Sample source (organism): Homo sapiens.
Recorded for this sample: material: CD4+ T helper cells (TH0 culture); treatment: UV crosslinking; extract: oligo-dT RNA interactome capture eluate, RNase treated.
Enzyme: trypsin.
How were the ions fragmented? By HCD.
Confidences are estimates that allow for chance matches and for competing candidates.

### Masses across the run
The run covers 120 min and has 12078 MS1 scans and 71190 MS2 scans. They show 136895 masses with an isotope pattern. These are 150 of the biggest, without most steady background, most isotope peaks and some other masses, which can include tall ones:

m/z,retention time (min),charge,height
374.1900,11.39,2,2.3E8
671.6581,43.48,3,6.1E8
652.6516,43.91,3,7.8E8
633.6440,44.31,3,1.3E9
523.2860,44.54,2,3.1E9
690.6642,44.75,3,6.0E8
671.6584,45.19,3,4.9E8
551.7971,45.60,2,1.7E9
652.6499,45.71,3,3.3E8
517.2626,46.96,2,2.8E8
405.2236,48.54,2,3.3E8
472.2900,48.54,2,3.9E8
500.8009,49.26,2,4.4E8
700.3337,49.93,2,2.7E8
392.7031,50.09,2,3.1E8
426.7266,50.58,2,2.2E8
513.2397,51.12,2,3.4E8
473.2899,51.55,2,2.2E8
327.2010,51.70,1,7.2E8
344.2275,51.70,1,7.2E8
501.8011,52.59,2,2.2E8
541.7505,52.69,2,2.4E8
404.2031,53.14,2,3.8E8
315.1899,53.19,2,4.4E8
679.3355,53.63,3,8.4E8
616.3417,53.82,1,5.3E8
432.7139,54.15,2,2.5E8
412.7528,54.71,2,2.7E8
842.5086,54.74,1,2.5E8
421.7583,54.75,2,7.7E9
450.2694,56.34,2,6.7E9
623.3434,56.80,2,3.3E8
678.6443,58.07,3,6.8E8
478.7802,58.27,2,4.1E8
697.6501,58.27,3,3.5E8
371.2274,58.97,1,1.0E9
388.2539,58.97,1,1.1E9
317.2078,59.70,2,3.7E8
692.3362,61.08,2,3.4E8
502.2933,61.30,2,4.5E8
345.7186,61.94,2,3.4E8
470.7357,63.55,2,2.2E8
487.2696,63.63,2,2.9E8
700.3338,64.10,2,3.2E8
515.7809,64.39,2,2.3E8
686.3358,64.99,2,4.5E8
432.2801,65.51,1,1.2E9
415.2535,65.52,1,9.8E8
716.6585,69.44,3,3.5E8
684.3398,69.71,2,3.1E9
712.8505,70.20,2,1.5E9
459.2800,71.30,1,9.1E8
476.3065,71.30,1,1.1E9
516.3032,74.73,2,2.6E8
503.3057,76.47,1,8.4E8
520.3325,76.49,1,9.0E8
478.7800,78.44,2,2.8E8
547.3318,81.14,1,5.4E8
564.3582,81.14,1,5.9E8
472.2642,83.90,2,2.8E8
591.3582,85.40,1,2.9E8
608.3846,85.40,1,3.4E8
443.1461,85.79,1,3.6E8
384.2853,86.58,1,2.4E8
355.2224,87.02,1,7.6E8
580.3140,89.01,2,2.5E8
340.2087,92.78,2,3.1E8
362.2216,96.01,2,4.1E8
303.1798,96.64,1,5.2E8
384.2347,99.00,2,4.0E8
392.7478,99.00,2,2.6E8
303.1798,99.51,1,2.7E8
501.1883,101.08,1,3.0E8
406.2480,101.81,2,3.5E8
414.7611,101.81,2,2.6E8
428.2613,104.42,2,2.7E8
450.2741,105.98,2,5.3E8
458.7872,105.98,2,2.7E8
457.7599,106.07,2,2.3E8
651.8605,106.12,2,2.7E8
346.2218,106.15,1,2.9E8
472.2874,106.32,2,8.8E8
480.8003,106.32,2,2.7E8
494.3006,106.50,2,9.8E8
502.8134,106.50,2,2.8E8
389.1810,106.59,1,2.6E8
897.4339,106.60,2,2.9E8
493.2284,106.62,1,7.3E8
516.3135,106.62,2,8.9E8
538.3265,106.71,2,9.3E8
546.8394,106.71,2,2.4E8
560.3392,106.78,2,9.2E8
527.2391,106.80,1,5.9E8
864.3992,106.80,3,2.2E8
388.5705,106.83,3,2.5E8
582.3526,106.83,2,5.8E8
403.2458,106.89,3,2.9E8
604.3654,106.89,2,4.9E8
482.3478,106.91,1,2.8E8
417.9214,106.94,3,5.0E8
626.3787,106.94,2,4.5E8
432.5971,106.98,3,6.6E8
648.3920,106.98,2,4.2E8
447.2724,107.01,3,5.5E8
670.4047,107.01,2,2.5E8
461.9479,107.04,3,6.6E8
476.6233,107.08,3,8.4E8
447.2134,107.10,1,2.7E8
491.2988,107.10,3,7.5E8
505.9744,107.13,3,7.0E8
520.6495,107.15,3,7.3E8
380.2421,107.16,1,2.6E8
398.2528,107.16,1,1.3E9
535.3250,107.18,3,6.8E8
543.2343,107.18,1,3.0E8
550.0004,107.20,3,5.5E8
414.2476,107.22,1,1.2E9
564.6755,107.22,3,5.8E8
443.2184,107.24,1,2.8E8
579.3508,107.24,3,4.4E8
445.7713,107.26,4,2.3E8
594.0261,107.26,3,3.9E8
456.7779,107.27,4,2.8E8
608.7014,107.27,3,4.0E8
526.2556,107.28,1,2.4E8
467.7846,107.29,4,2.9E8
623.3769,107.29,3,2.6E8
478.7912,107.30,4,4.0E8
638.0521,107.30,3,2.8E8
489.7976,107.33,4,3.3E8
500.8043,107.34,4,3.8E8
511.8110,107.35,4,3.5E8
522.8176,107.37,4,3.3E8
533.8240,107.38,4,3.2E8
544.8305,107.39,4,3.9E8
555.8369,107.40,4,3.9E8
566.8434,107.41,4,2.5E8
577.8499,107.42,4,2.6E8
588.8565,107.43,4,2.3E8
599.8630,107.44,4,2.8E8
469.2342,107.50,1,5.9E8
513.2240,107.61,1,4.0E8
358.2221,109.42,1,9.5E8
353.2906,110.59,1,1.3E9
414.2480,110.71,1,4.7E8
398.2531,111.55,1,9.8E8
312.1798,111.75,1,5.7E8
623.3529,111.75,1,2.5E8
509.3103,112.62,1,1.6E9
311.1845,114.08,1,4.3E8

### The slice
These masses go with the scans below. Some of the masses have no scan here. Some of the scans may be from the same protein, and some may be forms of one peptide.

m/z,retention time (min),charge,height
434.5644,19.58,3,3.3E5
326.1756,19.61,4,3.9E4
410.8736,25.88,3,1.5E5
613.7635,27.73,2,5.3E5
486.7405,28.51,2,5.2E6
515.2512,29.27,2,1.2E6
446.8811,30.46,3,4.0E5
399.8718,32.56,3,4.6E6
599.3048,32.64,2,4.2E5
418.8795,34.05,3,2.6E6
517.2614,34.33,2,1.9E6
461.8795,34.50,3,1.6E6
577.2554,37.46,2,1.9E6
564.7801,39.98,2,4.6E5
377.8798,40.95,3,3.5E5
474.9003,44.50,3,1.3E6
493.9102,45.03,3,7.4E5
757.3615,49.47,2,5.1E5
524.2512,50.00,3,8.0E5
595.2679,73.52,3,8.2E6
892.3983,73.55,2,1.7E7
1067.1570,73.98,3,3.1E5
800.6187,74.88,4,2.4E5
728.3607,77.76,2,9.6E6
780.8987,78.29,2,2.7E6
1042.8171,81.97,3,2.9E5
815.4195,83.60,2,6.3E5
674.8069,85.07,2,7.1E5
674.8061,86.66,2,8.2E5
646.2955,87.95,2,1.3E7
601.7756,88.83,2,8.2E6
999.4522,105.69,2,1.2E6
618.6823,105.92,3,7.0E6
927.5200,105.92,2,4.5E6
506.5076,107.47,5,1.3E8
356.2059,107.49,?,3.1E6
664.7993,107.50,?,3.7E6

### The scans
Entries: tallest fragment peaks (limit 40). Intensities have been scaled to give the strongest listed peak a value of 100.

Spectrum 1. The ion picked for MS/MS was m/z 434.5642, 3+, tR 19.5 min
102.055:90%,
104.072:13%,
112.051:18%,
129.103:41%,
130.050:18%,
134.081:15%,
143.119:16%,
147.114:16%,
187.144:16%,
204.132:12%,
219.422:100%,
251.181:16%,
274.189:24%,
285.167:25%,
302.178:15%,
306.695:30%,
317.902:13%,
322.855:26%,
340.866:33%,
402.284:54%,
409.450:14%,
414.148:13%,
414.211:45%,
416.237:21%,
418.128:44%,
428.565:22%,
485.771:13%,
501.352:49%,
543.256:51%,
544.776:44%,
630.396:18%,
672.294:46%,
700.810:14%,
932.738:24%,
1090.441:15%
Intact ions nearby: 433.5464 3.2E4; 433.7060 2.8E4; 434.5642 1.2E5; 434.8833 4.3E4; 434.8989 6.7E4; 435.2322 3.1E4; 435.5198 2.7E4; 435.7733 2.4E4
Annotation: immonium E 102.06, y1-18 129.10, b2-18^2+ 134.08, y1 147.11, y4^2+ 251.18, b2 285.17, y5-18^2+ 306.70, y3 402.28, b3 414.21, p-18^3+ 428.57, y4 501.35, b4 543.26, y5 630.40, b5 672.29
Sequence: RQEEEEVVRK
Confidence in the match: 99%
Source protein: YTH domain-containing family protein 1 (YTHDF1, Q9BYJ9)

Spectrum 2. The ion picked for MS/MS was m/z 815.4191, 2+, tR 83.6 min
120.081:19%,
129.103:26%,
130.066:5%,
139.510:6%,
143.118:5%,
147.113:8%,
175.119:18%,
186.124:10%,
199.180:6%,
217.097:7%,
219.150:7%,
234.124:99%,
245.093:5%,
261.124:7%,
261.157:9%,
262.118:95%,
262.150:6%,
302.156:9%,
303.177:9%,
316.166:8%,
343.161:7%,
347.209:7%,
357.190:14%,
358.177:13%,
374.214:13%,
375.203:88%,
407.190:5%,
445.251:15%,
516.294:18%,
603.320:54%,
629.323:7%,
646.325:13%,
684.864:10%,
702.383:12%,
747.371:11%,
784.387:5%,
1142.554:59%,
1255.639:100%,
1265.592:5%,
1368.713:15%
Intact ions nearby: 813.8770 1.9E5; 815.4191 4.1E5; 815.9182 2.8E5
Annotation: immonium F 120.08, y1 175.12, a2 234.12, b2-17 245.09, int(FI) 261.16, b2 262.12, y2 303.18, a3 347.21, b3-18 357.19, b3-17 358.18, y3 374.21, b3 375.20, y4 445.25, y5 516.29, y13^2+ 684.86, y7 702.38, y11 1142.55, y12 1255.64, y13 1368.71
Sequence: NFILDQT[Dehydrated]NVSAAAQR
Confidence in the match: 75%
Other contenders: NFILD[Dehydrated]QTNVSAAAQR (10%)
The fragments leave the site open.
Source protein: Heterogeneous nuclear ribonucleoprotein U (HNRNPU, Q00839)

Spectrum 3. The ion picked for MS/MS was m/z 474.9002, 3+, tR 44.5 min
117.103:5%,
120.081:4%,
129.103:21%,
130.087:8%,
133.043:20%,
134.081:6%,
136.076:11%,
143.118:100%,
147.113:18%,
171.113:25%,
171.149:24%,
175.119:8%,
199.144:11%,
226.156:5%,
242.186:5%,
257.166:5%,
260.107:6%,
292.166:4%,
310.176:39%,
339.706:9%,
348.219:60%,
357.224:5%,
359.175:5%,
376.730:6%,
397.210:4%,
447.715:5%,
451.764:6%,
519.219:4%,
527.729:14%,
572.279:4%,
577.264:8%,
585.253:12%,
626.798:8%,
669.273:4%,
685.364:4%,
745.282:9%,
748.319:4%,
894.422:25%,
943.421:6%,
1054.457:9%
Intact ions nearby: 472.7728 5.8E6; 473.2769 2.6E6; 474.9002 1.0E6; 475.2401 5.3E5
Annotation: y1-18 129.10, y1-17 130.09, immonium C(cam) 133.04, immonium Y 136.08, a2 143.12, y1 147.11, b2 171.11, int(VV-28) 171.15, int(VV) 199.14, int(PK) 226.16, a3 242.19, int(VC[Carbamidomethyl]) 260.11, y2-18 292.17, y2 310.18, int(VVC[Carbamidomethyl]) 359.18, y7^2+ 447.72, y8-17^2+ 519.22, y8^2+ 527.73, y9^2+ 577.26, int(PKDED) 585.25, y10^2+ 626.80, y5 669.27, int(PKDEDY) 748.32, y7 894.42, y8 1054.46
Sequence: AVVVC[Carbamidomethyl]PKDEDYK
Confidence in the match: 99%
Source protein: Heterogeneous nuclear ribonucleoprotein U (HNRNPU, Q00839)

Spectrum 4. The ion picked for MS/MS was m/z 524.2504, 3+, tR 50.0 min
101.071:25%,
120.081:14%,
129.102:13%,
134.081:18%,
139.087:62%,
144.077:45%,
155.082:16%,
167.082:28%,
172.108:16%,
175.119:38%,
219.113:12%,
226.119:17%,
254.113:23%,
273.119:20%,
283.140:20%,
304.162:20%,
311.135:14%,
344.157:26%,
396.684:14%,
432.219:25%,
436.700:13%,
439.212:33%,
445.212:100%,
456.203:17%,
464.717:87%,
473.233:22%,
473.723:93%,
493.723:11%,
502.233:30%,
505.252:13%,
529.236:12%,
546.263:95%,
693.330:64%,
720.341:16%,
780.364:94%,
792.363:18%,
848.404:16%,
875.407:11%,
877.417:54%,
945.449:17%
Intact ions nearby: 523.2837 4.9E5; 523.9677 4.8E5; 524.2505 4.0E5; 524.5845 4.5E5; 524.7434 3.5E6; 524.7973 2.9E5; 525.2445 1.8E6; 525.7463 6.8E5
Annotation: immonium Q 101.07, y1 175.12, int(APG) 226.12, b2 273.12, int(PGQ) 283.14, b3 344.16, y9-17^2+ 464.72, y9^2+ 473.23, y4 505.25, y6 720.34, b8 780.36, y8 848.40, y9 945.45
Sequence: [Carbamidomethyl]-SQAPGQPGASQWGSR
Confidence in the match: 70%
Source protein: DAZ-associated protein 1 (DAZAP1, Q96EP5), if the peptide is right

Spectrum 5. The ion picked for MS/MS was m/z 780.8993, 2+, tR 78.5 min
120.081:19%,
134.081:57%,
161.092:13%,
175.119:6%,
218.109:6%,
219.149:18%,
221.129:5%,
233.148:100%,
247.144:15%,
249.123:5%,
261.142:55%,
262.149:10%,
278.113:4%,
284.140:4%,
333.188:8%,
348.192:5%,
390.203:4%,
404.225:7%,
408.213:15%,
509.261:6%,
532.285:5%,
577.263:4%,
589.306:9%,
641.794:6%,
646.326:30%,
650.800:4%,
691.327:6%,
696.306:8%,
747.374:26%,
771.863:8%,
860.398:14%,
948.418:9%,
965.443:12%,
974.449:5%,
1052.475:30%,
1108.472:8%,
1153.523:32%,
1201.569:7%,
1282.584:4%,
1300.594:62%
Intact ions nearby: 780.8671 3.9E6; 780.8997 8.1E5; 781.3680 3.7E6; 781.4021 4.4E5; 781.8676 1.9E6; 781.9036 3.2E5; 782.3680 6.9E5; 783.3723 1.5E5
Annotation: immonium F 120.08, y7 860.40, y8 974.45, y11 1201.57
Sequence: IFVGGLNPEATEE[Carbamidomethyl]K
Confidence in the match: 15%
Other contenders: IFVGGLNPEATE[Carbamidomethyl]EK (15%); IFVGGLNPE[Carbamidomethyl]ATEEK (10%)
The fragments leave the site open.
Source protein: a variant or close relative of Heterogeneous nuclear ribonucleoprotein A/B (HNRNPAB, Q99729), if the peptide is right

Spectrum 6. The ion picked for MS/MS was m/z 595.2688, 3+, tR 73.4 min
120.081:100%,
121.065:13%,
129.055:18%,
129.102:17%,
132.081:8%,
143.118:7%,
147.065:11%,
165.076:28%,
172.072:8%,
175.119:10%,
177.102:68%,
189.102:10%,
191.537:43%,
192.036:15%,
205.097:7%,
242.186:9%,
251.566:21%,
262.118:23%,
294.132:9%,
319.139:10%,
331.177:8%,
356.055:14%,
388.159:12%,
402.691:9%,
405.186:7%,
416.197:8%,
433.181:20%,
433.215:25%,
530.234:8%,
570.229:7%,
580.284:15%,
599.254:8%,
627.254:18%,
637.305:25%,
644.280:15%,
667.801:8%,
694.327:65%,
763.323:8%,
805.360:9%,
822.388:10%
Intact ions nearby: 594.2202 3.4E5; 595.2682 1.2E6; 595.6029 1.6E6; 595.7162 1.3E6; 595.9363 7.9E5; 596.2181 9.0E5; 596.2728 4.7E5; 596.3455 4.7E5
Annotation: immonium F 120.08, int(GN) 172.07, y1 175.12, a1 177.10, b1 205.10, b2 262.12, b3 319.14, y8-18^2+ 402.69, a4 405.19, b4 433.18, y4 433.22, b5 530.23, b6-17 570.23, y5 580.28, b7-17 627.25, y6 637.31, b7 644.28, y14-17^2+ 667.80, y7 694.33, y8-17 805.36, y8 822.39
Sequence: [Carbamidomethyl]-FGGNPGGFGNQGGFGNSR
Confidence in the match: 90%
Source protein: TAR DNA-binding protein 43 (TARDBP, Q13148)

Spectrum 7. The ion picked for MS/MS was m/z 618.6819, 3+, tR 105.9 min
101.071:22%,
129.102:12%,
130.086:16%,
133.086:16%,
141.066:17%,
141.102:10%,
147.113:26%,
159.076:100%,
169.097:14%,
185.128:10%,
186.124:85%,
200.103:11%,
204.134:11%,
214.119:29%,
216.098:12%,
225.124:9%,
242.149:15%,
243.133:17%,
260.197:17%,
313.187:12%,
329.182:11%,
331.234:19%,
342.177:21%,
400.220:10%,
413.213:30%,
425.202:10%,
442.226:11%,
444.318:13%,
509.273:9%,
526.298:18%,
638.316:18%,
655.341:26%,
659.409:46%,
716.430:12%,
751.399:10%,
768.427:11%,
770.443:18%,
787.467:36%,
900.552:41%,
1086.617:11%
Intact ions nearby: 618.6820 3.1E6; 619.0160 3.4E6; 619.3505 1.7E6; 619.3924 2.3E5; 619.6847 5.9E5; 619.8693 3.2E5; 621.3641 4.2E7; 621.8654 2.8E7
Annotation: immonium Q 101.07, y1-18 129.10, y1-17 130.09, y1 147.11, int(AL) 185.13, a2 186.12, int(QA) 200.10, b2 214.12, int(QS) 216.10, int(LE-18) 225.12, int(LQ) 242.15, int(LE) 243.13, y2 260.20, int(QAL) 313.19, int(LQS) 329.18, y3 331.23, b3 342.18, int(SQLA) 400.22, b4 413.21, int(QALE) 442.23, y4 444.32, b5-17 509.27, b5 526.30, b6-17 638.32, b6 655.34, y6 659.41, b7-17 751.40, b7 768.43, y7-17 770.44, y7 787.47, y8 900.55, y9 1086.62
Sequence: NVQALEIE[Carbamidomethyl]LQSQLALK
Confidence in the match: 90%
Source protein: Keratin, type I cytoskeletal 10 (KRT10, P13645) (or a close relative), a common contaminant

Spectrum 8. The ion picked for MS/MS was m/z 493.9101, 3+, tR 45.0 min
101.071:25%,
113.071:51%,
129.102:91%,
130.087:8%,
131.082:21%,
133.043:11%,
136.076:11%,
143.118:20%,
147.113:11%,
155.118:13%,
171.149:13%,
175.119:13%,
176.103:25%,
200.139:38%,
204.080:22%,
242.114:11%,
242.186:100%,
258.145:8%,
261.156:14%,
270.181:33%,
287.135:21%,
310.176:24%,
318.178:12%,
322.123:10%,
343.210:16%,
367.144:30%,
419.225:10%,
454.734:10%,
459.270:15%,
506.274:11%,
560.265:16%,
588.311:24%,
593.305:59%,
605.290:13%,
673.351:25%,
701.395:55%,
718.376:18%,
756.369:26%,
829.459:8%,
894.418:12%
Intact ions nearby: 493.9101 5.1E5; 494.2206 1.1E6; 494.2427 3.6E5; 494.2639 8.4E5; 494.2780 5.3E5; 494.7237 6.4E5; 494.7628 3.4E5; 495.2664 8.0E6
Annotation: a1 101.07, y1-18 129.10, y1-17 130.09, immonium C(cam) 133.04, immonium Y 136.08, y1 147.11, a2 200.14, y2 310.18, b8-18^2+ 454.73, y7 894.42
Sequence: [Carbamidomethyl]-AVVVC[Carbamidomethyl]PKDEDYK
Confidence in the match: 15%
Other contenders: AVVVC[Carbamidomethyl]PKDE[Carbamidomethyl]DYK (10%); AVVVC[Carbamidomethyl]PKD[Carbamidomethyl]EDYK (5%); AVVVC[Carbamidomethyl]PKDED[Carbamidomethyl]YK (5%)
The fragments leave the site open.
Source protein: Heterogeneous nuclear ribonucleoprotein U (HNRNPU, Q00839), if the peptide is right

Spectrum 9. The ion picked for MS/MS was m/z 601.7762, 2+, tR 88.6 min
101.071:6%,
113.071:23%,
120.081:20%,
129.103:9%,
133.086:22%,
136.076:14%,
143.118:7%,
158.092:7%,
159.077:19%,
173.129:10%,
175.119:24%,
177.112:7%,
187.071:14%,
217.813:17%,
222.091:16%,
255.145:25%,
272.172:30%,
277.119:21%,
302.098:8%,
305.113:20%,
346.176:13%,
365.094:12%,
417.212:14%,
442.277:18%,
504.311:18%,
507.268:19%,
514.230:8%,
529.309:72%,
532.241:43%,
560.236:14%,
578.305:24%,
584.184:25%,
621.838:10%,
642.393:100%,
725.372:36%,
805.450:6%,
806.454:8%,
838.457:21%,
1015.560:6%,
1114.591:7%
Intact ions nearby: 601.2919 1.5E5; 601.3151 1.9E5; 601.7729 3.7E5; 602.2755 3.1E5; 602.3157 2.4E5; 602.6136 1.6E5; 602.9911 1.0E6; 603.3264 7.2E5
Annotation: immonium Q 101.07, immonium F 120.08, y1-17 158.09, y1 175.12, b2 365.09, y4 507.27, y5 578.31, y6 725.37, y7 838.46
Sequence: [Carbamidomethyl]-M[Oxidation]C[Carbamidomethyl]LFAGFQR
Confidence in the match: 90%
Source protein: Heterogeneous nuclear ribonucleoprotein U (HNRNPU, Q00839)

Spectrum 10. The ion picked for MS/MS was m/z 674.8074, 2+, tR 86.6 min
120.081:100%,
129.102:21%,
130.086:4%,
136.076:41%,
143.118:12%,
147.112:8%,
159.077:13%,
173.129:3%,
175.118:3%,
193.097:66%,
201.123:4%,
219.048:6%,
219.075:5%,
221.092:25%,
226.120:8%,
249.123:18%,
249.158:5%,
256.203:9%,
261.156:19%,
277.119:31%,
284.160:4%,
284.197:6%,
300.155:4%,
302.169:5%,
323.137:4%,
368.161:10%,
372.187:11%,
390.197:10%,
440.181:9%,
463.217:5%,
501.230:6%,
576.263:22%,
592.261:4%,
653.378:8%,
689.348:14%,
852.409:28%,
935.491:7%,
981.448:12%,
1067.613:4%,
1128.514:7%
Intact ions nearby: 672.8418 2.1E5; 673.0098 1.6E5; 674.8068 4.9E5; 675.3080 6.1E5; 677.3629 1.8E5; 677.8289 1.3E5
Annotation: immonium F 120.08, y1-18 129.10, y1-17 130.09, immonium Y 136.08, y1 147.11, a2 193.10, b2 221.09, int(FE-28) 249.12, y2 261.16, int(FE) 277.12, int(IE[Carbamidomethyl]) 300.16, b3 368.16, y3-18 372.19, y3 390.20, int(YFE) 440.18, int(YIE[Carbamidomethyl]) 463.22, y4 576.26, int(EYIE[Carbamidomethyl]) 592.26, y5 689.35, y6 852.41, y7 981.45, y8 1128.51
Sequence: GYFEYIE[Carbamidomethyl]ENK
Confidence in the match: 75%
Source protein: Heterogeneous nuclear ribonucleoprotein U (HNRNPU, Q00839), if the peptide is right

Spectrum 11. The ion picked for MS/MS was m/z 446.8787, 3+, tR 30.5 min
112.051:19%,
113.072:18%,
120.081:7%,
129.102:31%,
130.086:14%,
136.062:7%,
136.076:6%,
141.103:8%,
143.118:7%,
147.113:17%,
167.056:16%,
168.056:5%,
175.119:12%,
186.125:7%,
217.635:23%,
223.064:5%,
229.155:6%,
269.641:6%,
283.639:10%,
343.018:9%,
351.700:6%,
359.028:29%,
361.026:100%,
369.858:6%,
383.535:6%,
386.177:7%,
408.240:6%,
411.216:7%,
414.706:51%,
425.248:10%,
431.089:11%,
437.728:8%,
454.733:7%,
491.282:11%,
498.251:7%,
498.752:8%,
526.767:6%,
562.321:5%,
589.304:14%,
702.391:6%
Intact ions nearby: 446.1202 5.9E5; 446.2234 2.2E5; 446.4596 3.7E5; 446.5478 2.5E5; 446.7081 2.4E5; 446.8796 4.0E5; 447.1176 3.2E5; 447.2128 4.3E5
Annotation: y1-18 129.10, y1-17 130.09, y1 147.11, b1 186.13, y2-17 229.16, y5 491.28, y6 562.32
Sequence: [Carbamidomethyl]-KMDETDASSAVK
Confidence in the match: 20%
Other contenders: KMDE[Carbamidomethyl]TDASSAVK (5%)
The fragments leave the site open.
Source protein: TAR DNA-binding protein 43 (TARDBP, Q13148), if the peptide is right

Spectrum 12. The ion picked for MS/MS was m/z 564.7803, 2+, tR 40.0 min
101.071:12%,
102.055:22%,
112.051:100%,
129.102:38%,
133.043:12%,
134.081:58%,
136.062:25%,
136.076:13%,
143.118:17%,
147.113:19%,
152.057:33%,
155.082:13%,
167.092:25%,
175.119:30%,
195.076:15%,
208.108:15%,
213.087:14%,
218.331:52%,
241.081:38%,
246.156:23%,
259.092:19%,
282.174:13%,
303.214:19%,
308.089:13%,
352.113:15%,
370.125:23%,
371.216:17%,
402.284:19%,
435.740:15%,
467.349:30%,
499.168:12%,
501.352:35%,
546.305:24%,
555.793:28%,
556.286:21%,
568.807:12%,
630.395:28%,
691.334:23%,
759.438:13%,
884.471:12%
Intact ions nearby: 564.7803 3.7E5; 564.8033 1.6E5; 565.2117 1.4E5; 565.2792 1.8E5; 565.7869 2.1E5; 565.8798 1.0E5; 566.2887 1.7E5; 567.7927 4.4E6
Compared with scan 1, this peptide measures about 173.12 Da lighter. The peaks in common include that scan's y1, y3, y4 and y5. Shifted by that mass: that scan's b3 to 241.08 (b2 here), b4 to 370.13 (b3 here), b5 to 499.17 (b4 here).
Annotation: immonium Q 101.07, immonium E 102.06, y1-18 129.10, y1 147.11, a2 213.09, b2 241.08, y2 303.21, b3-18 352.11, b3 370.13, y6-18^2+ 371.22, y3 402.28, y7-18^2+ 435.74, b4 499.17, y4 501.35, y5 630.40, y6 759.44
Sequence: [Gln->pyro-Glu]-QEEEEVVRK
Confidence in the match: 99%
Source protein: YTH domain-containing family protein 1 (YTHDF1, Q9BYJ9)

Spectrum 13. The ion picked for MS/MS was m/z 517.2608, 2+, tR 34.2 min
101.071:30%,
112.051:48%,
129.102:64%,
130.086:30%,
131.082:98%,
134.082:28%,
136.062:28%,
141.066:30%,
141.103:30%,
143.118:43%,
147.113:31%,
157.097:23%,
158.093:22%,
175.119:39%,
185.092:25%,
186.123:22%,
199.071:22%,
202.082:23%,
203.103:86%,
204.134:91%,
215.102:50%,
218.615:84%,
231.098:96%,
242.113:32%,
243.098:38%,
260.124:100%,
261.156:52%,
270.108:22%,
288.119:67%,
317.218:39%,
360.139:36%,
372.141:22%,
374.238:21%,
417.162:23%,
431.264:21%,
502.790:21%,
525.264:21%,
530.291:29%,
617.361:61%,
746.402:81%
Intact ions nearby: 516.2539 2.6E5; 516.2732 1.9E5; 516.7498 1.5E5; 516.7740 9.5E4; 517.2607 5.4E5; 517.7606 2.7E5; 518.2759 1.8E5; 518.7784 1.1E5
Annotation: immonium Q 101.07, y1-18 129.10, y1-17 130.09, a1 131.08, y1 147.11, a2 260.12, b2-18 270.11, b2 288.12, b3 417.16, y5 617.36, y6 746.40
Sequence: [Carbamidomethyl]-TEEVKQDK
Confidence in the match: 25%
Other contenders: TE[Carbamidomethyl]EVKQDK (10%)
The fragments leave the site open.
Source protein: UDP-glucose:glycoprotein glucosyltransferase 1 (UGGT1, Q9NYU2), if the peptide is right

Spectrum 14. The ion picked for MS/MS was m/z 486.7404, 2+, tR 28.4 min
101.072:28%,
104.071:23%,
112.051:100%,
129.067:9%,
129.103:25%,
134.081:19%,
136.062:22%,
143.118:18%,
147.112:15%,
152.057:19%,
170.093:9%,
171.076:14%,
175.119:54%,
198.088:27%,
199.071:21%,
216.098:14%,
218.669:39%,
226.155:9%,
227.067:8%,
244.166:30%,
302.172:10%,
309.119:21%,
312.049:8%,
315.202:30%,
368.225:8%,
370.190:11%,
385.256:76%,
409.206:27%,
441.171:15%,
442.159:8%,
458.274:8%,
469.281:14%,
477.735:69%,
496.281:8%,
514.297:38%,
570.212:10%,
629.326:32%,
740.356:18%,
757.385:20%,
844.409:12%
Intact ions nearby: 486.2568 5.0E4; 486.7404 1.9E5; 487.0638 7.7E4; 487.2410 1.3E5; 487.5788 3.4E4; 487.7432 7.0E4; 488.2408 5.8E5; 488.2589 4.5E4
Annotation: a1 101.07, y1 175.12, b2-18 198.09, b2-17 199.07, b2 216.10, y3-17 368.23, y6-18^2+ 370.19, y3 385.26, b4-18 441.17, b4-17 442.16, p-18^2+ 477.74, y4-18 496.28, y4 514.30, b5-18 570.21, y5 629.33, y6-17 740.36, y6 757.39, y7 844.41
Sequence: QSQDEPLR
Confidence in the match: 99%
Source protein: TAR DNA-binding protein 43 (TARDBP, Q13148)

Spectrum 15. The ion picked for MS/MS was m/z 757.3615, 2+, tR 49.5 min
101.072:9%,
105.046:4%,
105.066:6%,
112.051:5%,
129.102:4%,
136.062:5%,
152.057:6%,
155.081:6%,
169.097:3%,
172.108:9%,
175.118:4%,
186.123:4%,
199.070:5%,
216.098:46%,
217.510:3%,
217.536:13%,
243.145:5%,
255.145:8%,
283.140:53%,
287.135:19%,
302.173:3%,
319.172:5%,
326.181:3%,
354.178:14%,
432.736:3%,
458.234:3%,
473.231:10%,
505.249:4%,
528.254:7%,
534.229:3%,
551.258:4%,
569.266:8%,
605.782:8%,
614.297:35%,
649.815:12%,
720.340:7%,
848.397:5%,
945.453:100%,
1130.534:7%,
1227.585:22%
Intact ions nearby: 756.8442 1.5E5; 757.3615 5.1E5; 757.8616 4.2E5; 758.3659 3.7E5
Annotation: immonium Q 101.07, int(PG) 155.08, int(AP) 169.10, y1 175.12, b2-17 199.07, b2 216.10, int(PGQ) 283.14, b3 287.14, y3 319.17, int(QAPG) 354.18, y9^2+ 473.23, y4 505.25, y10-18^2+ 528.25, b6-18 551.26, b6 569.27, y12-17^2+ 605.78, y12^2+ 614.30, y13^2+ 649.82, y6 720.34, y8 848.40, y9 945.45, y11 1130.53, y12 1227.59
Sequence: SQAPGQPGASQWGSR
Confidence in the match: 99%
Source protein: DAZ-associated protein 1 (DAZAP1, Q96EP5)

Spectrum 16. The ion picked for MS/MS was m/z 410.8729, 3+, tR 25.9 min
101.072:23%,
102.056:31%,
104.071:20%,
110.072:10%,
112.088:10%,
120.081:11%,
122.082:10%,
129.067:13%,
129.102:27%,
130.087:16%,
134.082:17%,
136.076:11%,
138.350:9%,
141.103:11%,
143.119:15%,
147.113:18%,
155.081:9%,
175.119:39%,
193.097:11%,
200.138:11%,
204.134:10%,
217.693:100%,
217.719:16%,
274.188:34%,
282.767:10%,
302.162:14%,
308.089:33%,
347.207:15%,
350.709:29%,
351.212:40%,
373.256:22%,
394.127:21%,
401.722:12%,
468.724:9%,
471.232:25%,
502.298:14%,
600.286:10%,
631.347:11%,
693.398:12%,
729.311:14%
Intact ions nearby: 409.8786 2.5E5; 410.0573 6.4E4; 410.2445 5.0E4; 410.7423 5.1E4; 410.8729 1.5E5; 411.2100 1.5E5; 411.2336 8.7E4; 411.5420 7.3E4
Annotation: immonium Q 101.07, immonium E 102.06, immonium R-17 112.09, y1 175.12, y2 274.19, y3 373.26, b3 471.23, y4 502.30, y5 631.35, b5 729.31
Sequence: [Carbamidomethyl]-RQEEEEVVR
Confidence in the match: 55%
Other contenders: RQE[Carbamidomethyl]EEEVVR (15%)
The fragments leave the site open.
Source protein: YTH domain-containing family protein 1 (YTHDF1, Q9BYJ9), if the peptide is right

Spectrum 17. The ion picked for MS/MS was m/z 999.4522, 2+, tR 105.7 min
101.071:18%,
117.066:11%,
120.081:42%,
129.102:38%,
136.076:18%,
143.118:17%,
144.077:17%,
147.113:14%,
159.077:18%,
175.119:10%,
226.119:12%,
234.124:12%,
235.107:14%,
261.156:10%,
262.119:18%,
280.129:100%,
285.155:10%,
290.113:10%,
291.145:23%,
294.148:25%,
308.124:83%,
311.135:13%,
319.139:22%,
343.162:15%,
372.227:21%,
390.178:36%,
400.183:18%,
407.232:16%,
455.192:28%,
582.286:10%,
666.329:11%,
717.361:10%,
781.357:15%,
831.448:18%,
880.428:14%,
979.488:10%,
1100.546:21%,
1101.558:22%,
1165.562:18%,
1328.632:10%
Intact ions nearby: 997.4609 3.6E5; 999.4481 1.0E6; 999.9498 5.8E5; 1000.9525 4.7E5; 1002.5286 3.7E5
Annotation: immonium Q 101.07, a1 117.07, immonium F 120.08, y1-18 129.10, immonium Y 136.08, y1 147.11, int(FS) 235.11, a2 280.13, b2-18 290.11, y2 294.15, b2 308.12, y3 407.23, b3 455.19, y5 666.33, y6-64 717.36, y6 781.36, y7 880.43, y8 979.49, y10-64 1101.56, y10 1165.56, y11 1328.63
Sequence: [Carbamidomethyl]-SYFSQYGEVVDC[Carbamidomethyl]VIM[Oxidation]K
Confidence in the match: 70%
Source protein: DAZ-associated protein 1 (DAZAP1, Q96EP5), if the peptide is right

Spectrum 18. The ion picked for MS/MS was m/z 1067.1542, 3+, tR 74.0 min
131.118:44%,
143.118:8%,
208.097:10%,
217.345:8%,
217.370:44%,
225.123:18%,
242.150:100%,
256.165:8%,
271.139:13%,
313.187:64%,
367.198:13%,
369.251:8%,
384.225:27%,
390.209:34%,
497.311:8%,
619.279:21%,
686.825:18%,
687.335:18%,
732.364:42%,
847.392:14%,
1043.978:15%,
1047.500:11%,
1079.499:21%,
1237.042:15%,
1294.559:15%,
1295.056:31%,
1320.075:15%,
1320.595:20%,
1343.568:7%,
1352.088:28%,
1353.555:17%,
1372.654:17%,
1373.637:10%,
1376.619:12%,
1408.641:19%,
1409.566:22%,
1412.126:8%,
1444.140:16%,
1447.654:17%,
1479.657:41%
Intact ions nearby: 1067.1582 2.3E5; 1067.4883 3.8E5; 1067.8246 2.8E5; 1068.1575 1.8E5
Annotation: b2-17 225.12, b2 242.15, int(AAL) 256.17, int(QAA) 271.14, b3 313.19, b4-17 367.20, b4 384.23, y4 390.21, b5 497.31, y7 619.28, y15^2+ 686.83, y8 732.36, y9 847.39, y22^2+ 1043.98, y11 1047.50, y23^2+ 1079.50, y25^2+ 1237.04, y26^2+ 1294.56, y26^2+ M+1 1295.06, y27-64^2+ 1320.08, y27-17^2+ 1343.57, y27^2+ 1352.09, y15 1372.65, y28-64^2+ 1376.62, y28^2+ 1408.64, y29^2+ 1444.14, y30-64^2+ 1447.65, y30^2+ 1479.66
Sequence: LQAALDDEE[Carbamidomethyl]AGGRPAM[Oxidation]EPGNGSLDLGGDSAGR
Confidence in the match: 15%
Other contenders: LQAALDDE[Carbamidomethyl]EAGGRPAM[Oxidation]EPGNGSLDLGGDSAGR (15%)
The fragments leave the site open.
Source protein: Heterogeneous nuclear ribonucleoprotein U (HNRNPU, Q00839), if the peptide is right

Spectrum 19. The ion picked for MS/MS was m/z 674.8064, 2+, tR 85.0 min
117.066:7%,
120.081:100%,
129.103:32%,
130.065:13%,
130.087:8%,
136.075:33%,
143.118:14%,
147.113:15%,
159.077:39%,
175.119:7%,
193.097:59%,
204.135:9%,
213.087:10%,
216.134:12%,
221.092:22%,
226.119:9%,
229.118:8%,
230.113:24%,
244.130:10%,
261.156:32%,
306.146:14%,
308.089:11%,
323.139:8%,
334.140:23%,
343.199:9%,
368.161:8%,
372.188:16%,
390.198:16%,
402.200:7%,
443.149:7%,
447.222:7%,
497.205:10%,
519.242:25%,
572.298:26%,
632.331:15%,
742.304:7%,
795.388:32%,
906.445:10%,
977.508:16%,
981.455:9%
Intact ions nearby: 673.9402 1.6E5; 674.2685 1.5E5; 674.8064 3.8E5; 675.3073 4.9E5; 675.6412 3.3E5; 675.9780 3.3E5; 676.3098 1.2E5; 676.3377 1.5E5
Annotation: immonium F 120.08, y1-18 129.10, y1-17 130.09, immonium Y 136.08, y1 147.11, a2 193.10, b2 221.09, y2-17 244.13, y2 261.16, int(FE[Carbamidomethyl]-28) 306.15, int(FE[Carbamidomethyl]) 334.14, b3 368.16, y3-18 372.19, y3 390.20, int(YFE[Carbamidomethyl]) 497.21, y4 519.24, y5 632.33, y6 795.39, y7 981.46
Sequence: GYFE[Carbamidomethyl]YIEENK
Confidence in the match: 75%
Source protein: Heterogeneous nuclear ribonucleoprotein U (HNRNPU, Q00839), if the peptide is right

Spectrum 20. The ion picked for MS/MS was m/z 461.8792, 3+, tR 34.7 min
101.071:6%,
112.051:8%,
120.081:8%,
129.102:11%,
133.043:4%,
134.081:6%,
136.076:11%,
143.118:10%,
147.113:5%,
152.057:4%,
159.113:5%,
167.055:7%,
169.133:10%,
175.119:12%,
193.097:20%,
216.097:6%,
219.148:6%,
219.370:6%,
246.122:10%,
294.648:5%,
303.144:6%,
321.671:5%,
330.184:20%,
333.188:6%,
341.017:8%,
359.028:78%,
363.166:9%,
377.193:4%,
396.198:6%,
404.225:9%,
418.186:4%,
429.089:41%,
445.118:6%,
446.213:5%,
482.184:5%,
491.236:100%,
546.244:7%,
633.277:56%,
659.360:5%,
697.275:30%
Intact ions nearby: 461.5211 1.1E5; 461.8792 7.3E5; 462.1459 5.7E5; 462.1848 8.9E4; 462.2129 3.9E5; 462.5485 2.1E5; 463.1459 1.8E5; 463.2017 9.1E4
Annotation: immonium Q 101.07, immonium C(cam) 133.04, immonium Y 136.08, y1 175.12, a1 193.10, b3^2+ 246.12, b4^2+ 294.65, b2 377.19, y3-64 418.19, y3 482.18, b3 491.24, y4-64 546.24, y5-64 633.28, y5 697.28
Sequence: [Carbamidomethyl]-YRNPVSQC[Carbamidomethyl]M[Oxidation]R
Confidence in the match: 70%
Source protein: TAR DNA-binding protein 43 (TARDBP, Q13148), if the peptide is right

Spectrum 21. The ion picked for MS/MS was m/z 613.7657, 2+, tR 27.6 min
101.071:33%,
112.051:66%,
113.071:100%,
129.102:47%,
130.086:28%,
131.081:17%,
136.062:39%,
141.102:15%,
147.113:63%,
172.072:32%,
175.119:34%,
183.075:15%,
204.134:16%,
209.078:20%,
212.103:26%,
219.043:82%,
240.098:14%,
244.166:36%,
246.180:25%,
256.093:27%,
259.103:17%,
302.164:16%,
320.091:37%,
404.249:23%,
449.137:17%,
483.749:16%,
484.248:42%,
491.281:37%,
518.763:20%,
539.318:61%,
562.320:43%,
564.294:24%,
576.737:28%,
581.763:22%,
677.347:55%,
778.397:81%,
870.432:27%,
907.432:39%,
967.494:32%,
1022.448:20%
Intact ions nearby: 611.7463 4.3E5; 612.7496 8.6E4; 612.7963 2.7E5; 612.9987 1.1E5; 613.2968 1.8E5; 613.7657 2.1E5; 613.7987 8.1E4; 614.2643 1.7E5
Annotation: y1-18 129.10, y1-17 130.09, y1 147.11, y2 246.18, b2-64 256.09, b2 320.09, y4 404.25, b3 449.14, y5 491.28, y6 562.32, p-64^2+ 581.76, y7 677.35, y8 778.40, y9 907.43, y10 1022.45
Sequence: [Carbamidomethyl]-M[Oxidation]DETDASSAVK
Confidence in the match: 85%
Other contenders: M[Oxidation]D[Carbamidomethyl]ETDASSAVK (5%)
The fragments leave the site open.
Source protein: TAR DNA-binding protein 43 (TARDBP, Q13148)

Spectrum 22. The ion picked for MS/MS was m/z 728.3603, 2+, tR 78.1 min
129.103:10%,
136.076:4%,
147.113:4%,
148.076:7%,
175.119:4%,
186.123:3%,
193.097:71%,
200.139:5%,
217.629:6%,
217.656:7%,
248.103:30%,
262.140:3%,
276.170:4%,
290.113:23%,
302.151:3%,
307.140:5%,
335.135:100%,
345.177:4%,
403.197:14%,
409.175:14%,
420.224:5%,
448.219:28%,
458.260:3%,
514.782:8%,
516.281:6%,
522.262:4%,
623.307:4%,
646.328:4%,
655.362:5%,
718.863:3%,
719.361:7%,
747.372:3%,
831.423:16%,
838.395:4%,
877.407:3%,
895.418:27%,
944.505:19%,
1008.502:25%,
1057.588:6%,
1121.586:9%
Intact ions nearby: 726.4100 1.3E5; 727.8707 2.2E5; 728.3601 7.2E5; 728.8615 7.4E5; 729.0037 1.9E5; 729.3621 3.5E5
Annotation: y1-18 129.10, immonium Y 136.08, y1 147.11, a1 193.10, y2 262.14, a2 307.14, b2 335.14, y3-64 345.18, y3 409.18, a3 420.22, b3 448.22, y4-64 458.26, y4 522.26, y5 623.31, y8-64 831.42, y7 838.40, y8-18 877.41, y8 895.42, y9-64 944.51, y9 1008.50, y10-64 1057.59, y10 1121.59
Sequence: [Carbamidomethyl]-YNILGTNTIM[Oxidation]DK
Confidence in the match: 75%
Source protein: Heterogeneous nuclear ribonucleoprotein U (HNRNPU, Q00839), if the peptide is right

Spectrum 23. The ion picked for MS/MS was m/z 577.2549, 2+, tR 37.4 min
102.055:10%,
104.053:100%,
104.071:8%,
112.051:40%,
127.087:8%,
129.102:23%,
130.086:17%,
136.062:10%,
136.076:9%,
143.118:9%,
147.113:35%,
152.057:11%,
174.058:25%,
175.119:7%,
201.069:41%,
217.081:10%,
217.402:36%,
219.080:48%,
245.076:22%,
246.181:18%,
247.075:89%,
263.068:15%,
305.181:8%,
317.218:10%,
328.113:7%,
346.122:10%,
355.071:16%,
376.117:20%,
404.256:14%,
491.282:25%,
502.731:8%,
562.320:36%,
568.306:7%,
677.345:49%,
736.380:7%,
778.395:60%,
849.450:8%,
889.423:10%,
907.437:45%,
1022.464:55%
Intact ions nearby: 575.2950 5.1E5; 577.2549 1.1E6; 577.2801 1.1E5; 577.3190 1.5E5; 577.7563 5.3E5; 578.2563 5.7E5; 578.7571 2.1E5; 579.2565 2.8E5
Against scan 21, this peptide measures about 73.02 Da lighter. Recurring here: that scan's y1, y2, y5, y6, y7, y8, y9 and y10. Shifted by that mass: that scan's b2 to 247.08, b3 to 376.12.
Annotation: immonium E 102.06, immonium M 104.05, y1-18 129.10, y1-17 130.09, y1 147.11, int(TD) 217.08, a2 219.08, int(DE) 245.08, y2 246.18, b2 247.08, y3 317.22, int(DET-18) 328.11, int(DET) 346.12, b3 376.12, y5 491.28, y10-18^2+ 502.73, y6 562.32, y7 677.35, y8 778.40, y9-18 889.42, y9 907.44, y10 1022.46
Sequence: MDETDASSAVK
Confidence in the match: 99%
Source protein: TAR DNA-binding protein 43 (TARDBP, Q13148)

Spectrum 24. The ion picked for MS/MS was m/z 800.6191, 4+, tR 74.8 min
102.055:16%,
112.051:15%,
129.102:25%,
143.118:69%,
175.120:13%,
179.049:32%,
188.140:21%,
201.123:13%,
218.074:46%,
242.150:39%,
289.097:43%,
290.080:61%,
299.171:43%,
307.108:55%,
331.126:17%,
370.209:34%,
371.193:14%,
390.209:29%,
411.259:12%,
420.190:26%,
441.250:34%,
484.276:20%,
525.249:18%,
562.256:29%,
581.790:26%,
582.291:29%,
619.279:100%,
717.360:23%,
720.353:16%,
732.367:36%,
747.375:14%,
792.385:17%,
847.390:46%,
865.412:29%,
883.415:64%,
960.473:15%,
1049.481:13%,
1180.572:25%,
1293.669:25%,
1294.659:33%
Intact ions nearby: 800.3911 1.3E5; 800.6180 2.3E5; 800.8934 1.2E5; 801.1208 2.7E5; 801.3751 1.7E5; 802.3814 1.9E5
Annotation: immonium E 102.06, a1 143.12, y1 175.12, b2 299.17, int(GDSA) 331.13, b3 370.21, int(AALD) 371.19, y4 390.21, b4 441.25, y6 562.26, y7 619.28, y8 732.37, y9 847.39, y10 960.47
Sequence: [Carbamidomethyl]-LQAALDDEEAGGRPAM[Oxidation]EPGNGSLDLGGDSAGR
Confidence in the match: 30%
Other contenders: [Carbamidomethyl]-LQAALDDEEAGGRPAMEP[Oxidation]GNGSLDLGGDSAGR (5%)
The fragments leave the site open.
Source protein: Heterogeneous nuclear ribonucleoprotein U (HNRNPU, Q00839), if the peptide is right

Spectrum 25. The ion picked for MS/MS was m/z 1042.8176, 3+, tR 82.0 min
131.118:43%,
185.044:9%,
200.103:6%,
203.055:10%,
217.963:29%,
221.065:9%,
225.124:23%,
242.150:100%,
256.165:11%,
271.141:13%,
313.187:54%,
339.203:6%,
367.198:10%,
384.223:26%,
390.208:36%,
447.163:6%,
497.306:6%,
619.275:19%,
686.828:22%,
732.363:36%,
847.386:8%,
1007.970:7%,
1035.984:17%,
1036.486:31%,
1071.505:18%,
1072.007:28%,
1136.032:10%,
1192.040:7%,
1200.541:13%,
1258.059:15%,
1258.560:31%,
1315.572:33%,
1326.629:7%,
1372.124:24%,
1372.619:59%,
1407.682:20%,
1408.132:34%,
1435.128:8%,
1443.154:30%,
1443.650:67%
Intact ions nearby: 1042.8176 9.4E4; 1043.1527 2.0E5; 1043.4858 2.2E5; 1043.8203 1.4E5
Annotation: int(QA) 200.10, b2-17 225.12, b2 242.15, int(AAL) 256.17, int(QAA) 271.14, b3 313.19, b4-17 367.20, b4 384.22, y4 390.21, b5 497.31, y7 619.28, y15^2+ 686.83, y8 732.36, y9 847.39, y22^2+ 1035.98, y22^2+ M+1 1036.49, y23^2+ 1071.51, y23^2+ M+1 1072.01, y24^2+ 1136.03, y25-17^2+ 1192.04, y25^2+ 1200.54, y26^2+ 1258.06, y14-17 1258.56, y27^2+ 1315.57, b13 1326.63, y28^2+ 1372.12, y28^2+ M+1 1372.62, y30^2+ 1443.15, y30^2+ M+1 1443.65
Sequence: LQAALDDEEAGGRPAMEPGNGSLDLGGDSAGR
Confidence in the match: 90%
Source protein: Heterogeneous nuclear ribonucleoprotein U (HNRNPU, Q00839)

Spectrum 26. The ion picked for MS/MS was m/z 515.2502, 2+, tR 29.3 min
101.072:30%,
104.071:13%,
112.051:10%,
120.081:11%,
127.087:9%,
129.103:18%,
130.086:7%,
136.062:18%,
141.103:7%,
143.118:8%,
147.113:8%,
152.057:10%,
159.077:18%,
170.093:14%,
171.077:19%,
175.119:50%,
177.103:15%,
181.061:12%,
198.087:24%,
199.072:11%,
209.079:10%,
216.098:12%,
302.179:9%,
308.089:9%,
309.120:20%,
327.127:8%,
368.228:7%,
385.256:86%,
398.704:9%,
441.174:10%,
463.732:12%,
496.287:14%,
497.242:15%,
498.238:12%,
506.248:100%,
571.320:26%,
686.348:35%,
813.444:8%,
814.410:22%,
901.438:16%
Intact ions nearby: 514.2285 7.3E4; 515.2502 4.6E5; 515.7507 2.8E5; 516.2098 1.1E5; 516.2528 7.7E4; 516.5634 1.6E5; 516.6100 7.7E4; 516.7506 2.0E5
Relative to scan 14, this peptide measures about 57.02 Da heavier. The peaks in common include scan 14's b2, y1 and y3. Shifted by that mass: that scan's y4 to 571.32, y5 to 686.35, y6 to 814.41, y7 to 901.44.
Annotation: a1 101.07, y1 175.12, b2-18 198.09, b2-17 199.07, b2 216.10, b3-17 327.13, y3-17 368.23, y3 385.26, y6-18^2+ 398.70, b4-18 441.17, p-18^2+ 506.25, y4 571.32, y5 686.35, y6 814.41, y7 901.44
Sequence: QSQDE[Carbamidomethyl]PLR
Confidence in the match: 75%
Source protein: TAR DNA-binding protein 43 (TARDBP, Q13148), if the peptide is right

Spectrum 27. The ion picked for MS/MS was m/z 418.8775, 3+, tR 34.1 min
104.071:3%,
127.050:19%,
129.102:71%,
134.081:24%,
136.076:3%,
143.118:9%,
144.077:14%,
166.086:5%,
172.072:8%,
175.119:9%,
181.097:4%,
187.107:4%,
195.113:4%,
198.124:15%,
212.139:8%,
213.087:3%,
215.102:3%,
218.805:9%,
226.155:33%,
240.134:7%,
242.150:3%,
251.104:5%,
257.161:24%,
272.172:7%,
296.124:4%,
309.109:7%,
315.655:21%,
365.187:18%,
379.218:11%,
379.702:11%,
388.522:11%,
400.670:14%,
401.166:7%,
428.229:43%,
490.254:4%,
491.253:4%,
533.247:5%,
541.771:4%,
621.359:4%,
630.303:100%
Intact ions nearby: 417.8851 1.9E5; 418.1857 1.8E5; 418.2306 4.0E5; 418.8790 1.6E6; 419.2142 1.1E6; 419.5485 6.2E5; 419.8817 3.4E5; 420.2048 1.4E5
Annotation: a1 144.08, b1 172.07, y1 175.12, int(DP) 213.09, int(PK) 226.16, a2 257.16, y2 272.17, y5^2+ 315.66, y6^2+ 379.70, y7^2+ 428.23, y4 533.25, y5 630.30
Sequence: [Carbamidomethyl]-NIDPKPC[Carbamidomethyl]TPR
Confidence in the match: 85%
Source protein: DAZ-associated protein 1 (DAZAP1, Q96EP5)

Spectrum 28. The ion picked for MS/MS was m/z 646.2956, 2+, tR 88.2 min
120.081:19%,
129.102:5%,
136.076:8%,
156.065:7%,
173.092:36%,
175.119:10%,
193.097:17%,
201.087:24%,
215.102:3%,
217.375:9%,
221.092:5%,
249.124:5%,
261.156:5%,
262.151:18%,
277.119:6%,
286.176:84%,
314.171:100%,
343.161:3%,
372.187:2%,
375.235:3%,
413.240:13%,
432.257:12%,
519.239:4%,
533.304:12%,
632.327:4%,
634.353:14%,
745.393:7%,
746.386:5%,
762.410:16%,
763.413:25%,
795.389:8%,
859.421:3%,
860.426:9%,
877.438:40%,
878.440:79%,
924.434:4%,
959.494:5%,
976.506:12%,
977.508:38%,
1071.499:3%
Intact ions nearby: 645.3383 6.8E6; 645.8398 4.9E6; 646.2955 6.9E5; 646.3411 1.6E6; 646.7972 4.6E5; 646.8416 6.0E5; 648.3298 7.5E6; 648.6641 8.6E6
Annotation: immonium F 120.08, y1-18 129.10, immonium Y 136.08, a2 193.10, b2 221.09, y2 261.16, y3-18 372.19, y4 519.24, y5 632.33, y6 795.39, y7 924.43, y8 1071.50
Sequence: GYFEYIEENK
Confidence in the match: 90%
Source protein: Heterogeneous nuclear ribonucleoprotein U (HNRNPU, Q00839)

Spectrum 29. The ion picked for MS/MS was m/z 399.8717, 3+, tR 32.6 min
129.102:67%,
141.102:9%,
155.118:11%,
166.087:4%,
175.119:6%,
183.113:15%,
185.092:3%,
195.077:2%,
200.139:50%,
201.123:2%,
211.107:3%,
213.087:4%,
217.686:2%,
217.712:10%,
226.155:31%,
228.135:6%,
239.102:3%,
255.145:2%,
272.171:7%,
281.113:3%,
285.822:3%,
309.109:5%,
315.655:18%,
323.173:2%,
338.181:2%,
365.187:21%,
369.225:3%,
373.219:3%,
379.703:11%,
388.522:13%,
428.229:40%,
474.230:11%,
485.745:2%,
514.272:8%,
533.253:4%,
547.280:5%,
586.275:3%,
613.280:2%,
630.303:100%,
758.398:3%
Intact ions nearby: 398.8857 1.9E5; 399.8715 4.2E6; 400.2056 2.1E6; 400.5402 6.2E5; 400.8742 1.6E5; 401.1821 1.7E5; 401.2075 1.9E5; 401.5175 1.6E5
Against scan 27, this peptide measures about 57.02 Da lighter. Recurring here: scan 27's y1, y2, y4, y5, y5^2+, y6^2+ and y7^2+.
Annotation: y1 175.12, int(DP-28) 185.09, a2 200.14, b2-17 211.11, int(DP) 213.09, int(PK) 226.16, b2 228.14, y2-17 255.15, y2 272.17, y7^3+ 285.82, y5^2+ 315.66, y3 373.22, y6^2+ 379.70, y7^2+ 428.23, y8^2+ 485.75, y4 533.25, y5-17 613.28, y5 630.30, y6 758.40
Sequence: NIDPKPC[Carbamidomethyl]TPR
Confidence in the match: 99%
Source protein: DAZ-associated protein 1 (DAZAP1, Q96EP5)

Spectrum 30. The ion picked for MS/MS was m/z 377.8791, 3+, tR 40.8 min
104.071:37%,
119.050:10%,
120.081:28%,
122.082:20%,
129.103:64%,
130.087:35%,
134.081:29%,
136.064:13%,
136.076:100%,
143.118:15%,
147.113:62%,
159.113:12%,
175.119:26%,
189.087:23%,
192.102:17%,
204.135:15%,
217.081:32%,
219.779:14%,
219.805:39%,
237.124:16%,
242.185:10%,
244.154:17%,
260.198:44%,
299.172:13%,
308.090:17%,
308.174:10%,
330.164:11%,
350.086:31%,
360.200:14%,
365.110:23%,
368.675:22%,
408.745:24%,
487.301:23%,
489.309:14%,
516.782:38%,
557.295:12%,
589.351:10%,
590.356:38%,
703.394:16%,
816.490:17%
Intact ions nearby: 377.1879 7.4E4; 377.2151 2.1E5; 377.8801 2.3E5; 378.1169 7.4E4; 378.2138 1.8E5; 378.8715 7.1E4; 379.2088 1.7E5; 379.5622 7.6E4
Annotation: y1-18 129.10, y1-17 130.09, y1 147.11, a2 159.11, y2-18 242.19, y2 260.20, int(SEL) 330.16, y6^2+ 408.75, y8^2+ 516.78, y4-18 557.30, y5 703.39, y6 816.49
Sequence: VSELKE[Carbamidomethyl]ELK
Confidence in the match: 35%
Other contenders: VSELKEE[Carbamidomethyl]LK (35%)
The fragments leave the site open.
Source protein: Heterogeneous nuclear ribonucleoprotein U (HNRNPU, Q00839), if the peptide is right

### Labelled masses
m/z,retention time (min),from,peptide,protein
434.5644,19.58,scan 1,RQEEEEVVRK,YTHDF1
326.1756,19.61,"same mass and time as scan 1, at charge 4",RQEEEEVVRK,YTHDF1
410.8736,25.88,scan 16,[Carbamidomethyl]-RQEEEEVVR (uncertain),"YTHDF1, if the peptide is right"
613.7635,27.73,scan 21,[Carbamidomethyl]-M[Oxidation]DETDASSAVK (site uncertain),TARDBP
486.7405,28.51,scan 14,QSQDEPLR,TARDBP
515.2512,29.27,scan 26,QSQDE[Carbamidomethyl]PLR (uncertain),"TARDBP, if the peptide is right"
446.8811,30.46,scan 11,[Carbamidomethyl]-KMDETDASSAVK (only a guess),"TARDBP, if the peptide is right"
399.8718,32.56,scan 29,NIDPKPC[Carbamidomethyl]TPR,DAZAP1
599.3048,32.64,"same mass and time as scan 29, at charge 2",NIDPKPC[Carbamidomethyl]TPR,DAZAP1
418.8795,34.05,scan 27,[Carbamidomethyl]-NIDPKPC[Carbamidomethyl]TPR,DAZAP1
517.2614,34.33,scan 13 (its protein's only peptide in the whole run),[Carbamidomethyl]-TEEVKQDK (only a guess),"UGGT1, if the peptide is right (rests on one peptide)"
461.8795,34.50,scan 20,[Carbamidomethyl]-YRNPVSQC[Carbamidomethyl]M[Oxidation]R (uncertain),"TARDBP, if the peptide is right"
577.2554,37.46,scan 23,MDETDASSAVK,TARDBP
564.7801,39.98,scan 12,[Gln->pyro-Glu]-QEEEEVVRK,YTHDF1
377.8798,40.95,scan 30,VSELKE[Carbamidomethyl]ELK (only a guess),"HNRNPU, if the peptide is right"
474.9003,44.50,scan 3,AVVVC[Carbamidomethyl]PKDEDYK,HNRNPU
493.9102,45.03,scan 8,[Carbamidomethyl]-AVVVC[Carbamidomethyl]PKDEDYK (only a guess),"HNRNPU, if the peptide is right"
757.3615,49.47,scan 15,SQAPGQPGASQWGSR,DAZAP1
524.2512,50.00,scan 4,[Carbamidomethyl]-SQAPGQPGASQWGSR (uncertain),"DAZAP1, if the peptide is right"
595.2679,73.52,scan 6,[Carbamidomethyl]-FGGNPGGFGNQGGFGNSR,TARDBP
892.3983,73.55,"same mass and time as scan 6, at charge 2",[Carbamidomethyl]-FGGNPGGFGNQGGFGNSR,TARDBP
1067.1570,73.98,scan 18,LQAALDDEE[Carbamidomethyl]AGGRPAM[Oxidation]EPGNGSLDLGGDSAGR (only a guess),"HNRNPU, if the peptide is right"
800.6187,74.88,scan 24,[Carbamidomethyl]-LQAALDDEEAGGRPAM[Oxidation]EPGNGSLDLGGDSAGR (only a guess),"HNRNPU, if the peptide is right"
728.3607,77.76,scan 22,[Carbamidomethyl]-YNILGTNTIM[Oxidation]DK (uncertain),"HNRNPU, if the peptide is right"
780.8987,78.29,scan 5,IFVGGLNPEATEE[Carbamidomethyl]K (only a guess),"a variant or close relative of HNRNPAB, if the peptide is right"
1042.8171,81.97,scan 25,LQAALDDEEAGGRPAMEPGNGSLDLGGDSAGR,HNRNPU
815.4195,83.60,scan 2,NFILDQT[Dehydrated]NVSAAAQR (site uncertain),HNRNPU
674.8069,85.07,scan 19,GYFE[Carbamidomethyl]YIEENK (uncertain),"HNRNPU, if the peptide is right"
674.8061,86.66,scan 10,GYFEYIE[Carbamidomethyl]ENK (uncertain),"HNRNPU, if the peptide is right"
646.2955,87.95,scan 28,GYFEYIEENK,HNRNPU
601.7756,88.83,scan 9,[Carbamidomethyl]-M[Oxidation]C[Carbamidomethyl]LFAGFQR,HNRNPU
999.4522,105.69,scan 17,[Carbamidomethyl]-SYFSQYGEVVDC[Carbamidomethyl]VIM[Oxidation]K (uncertain),"DAZAP1, if the peptide is right"
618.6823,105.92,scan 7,NVQALEIE[Carbamidomethyl]LQSQLALK,"KRT10 (or a close relative), a contaminant"
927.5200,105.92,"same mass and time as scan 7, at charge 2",NVQALEIE[Carbamidomethyl]LQSQLALK,"KRT10 (or a close relative), a contaminant"
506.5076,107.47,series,"probably an ethoxylated polymer, in a series 44.026 Da apart in neutral mass",-
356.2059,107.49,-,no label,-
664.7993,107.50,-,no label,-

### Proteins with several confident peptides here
- Scans 1 and 12: 2 peptides of YTH domain-containing family protein 1 (YTHDF1, Q9BYJ9). These scans cover residues 542-551 of its 559 residues. Scan 16 may belong here too.
- Scans 2, 3, 9, 25 and 28: 5 peptides of Heterogeneous nuclear ribonucleoprotein U (HNRNPU, Q00839). These scans cover residues 38-69, 256-265, 576-590, 593-601 and 603-614 of its 825 residues. Scans 8, 10, 18, 19, 22, 24 and 30 may belong here too.
- Scans 6, 14, 21 and 23: 3 peptides of TAR DNA-binding protein 43 (TARDBP, Q13148). These scans cover residues 85-95, 182-189 and 276-293 of its 414 residues. Scans 11, 20 and 26 may belong here too.
- Scans 15, 27 and 29: 2 peptides of DAZ-associated protein 1 (DAZAP1, Q96EP5). These scans cover residues 79-88 and 195-209 of its 407 residues. Scans 4 and 17 may belong here too.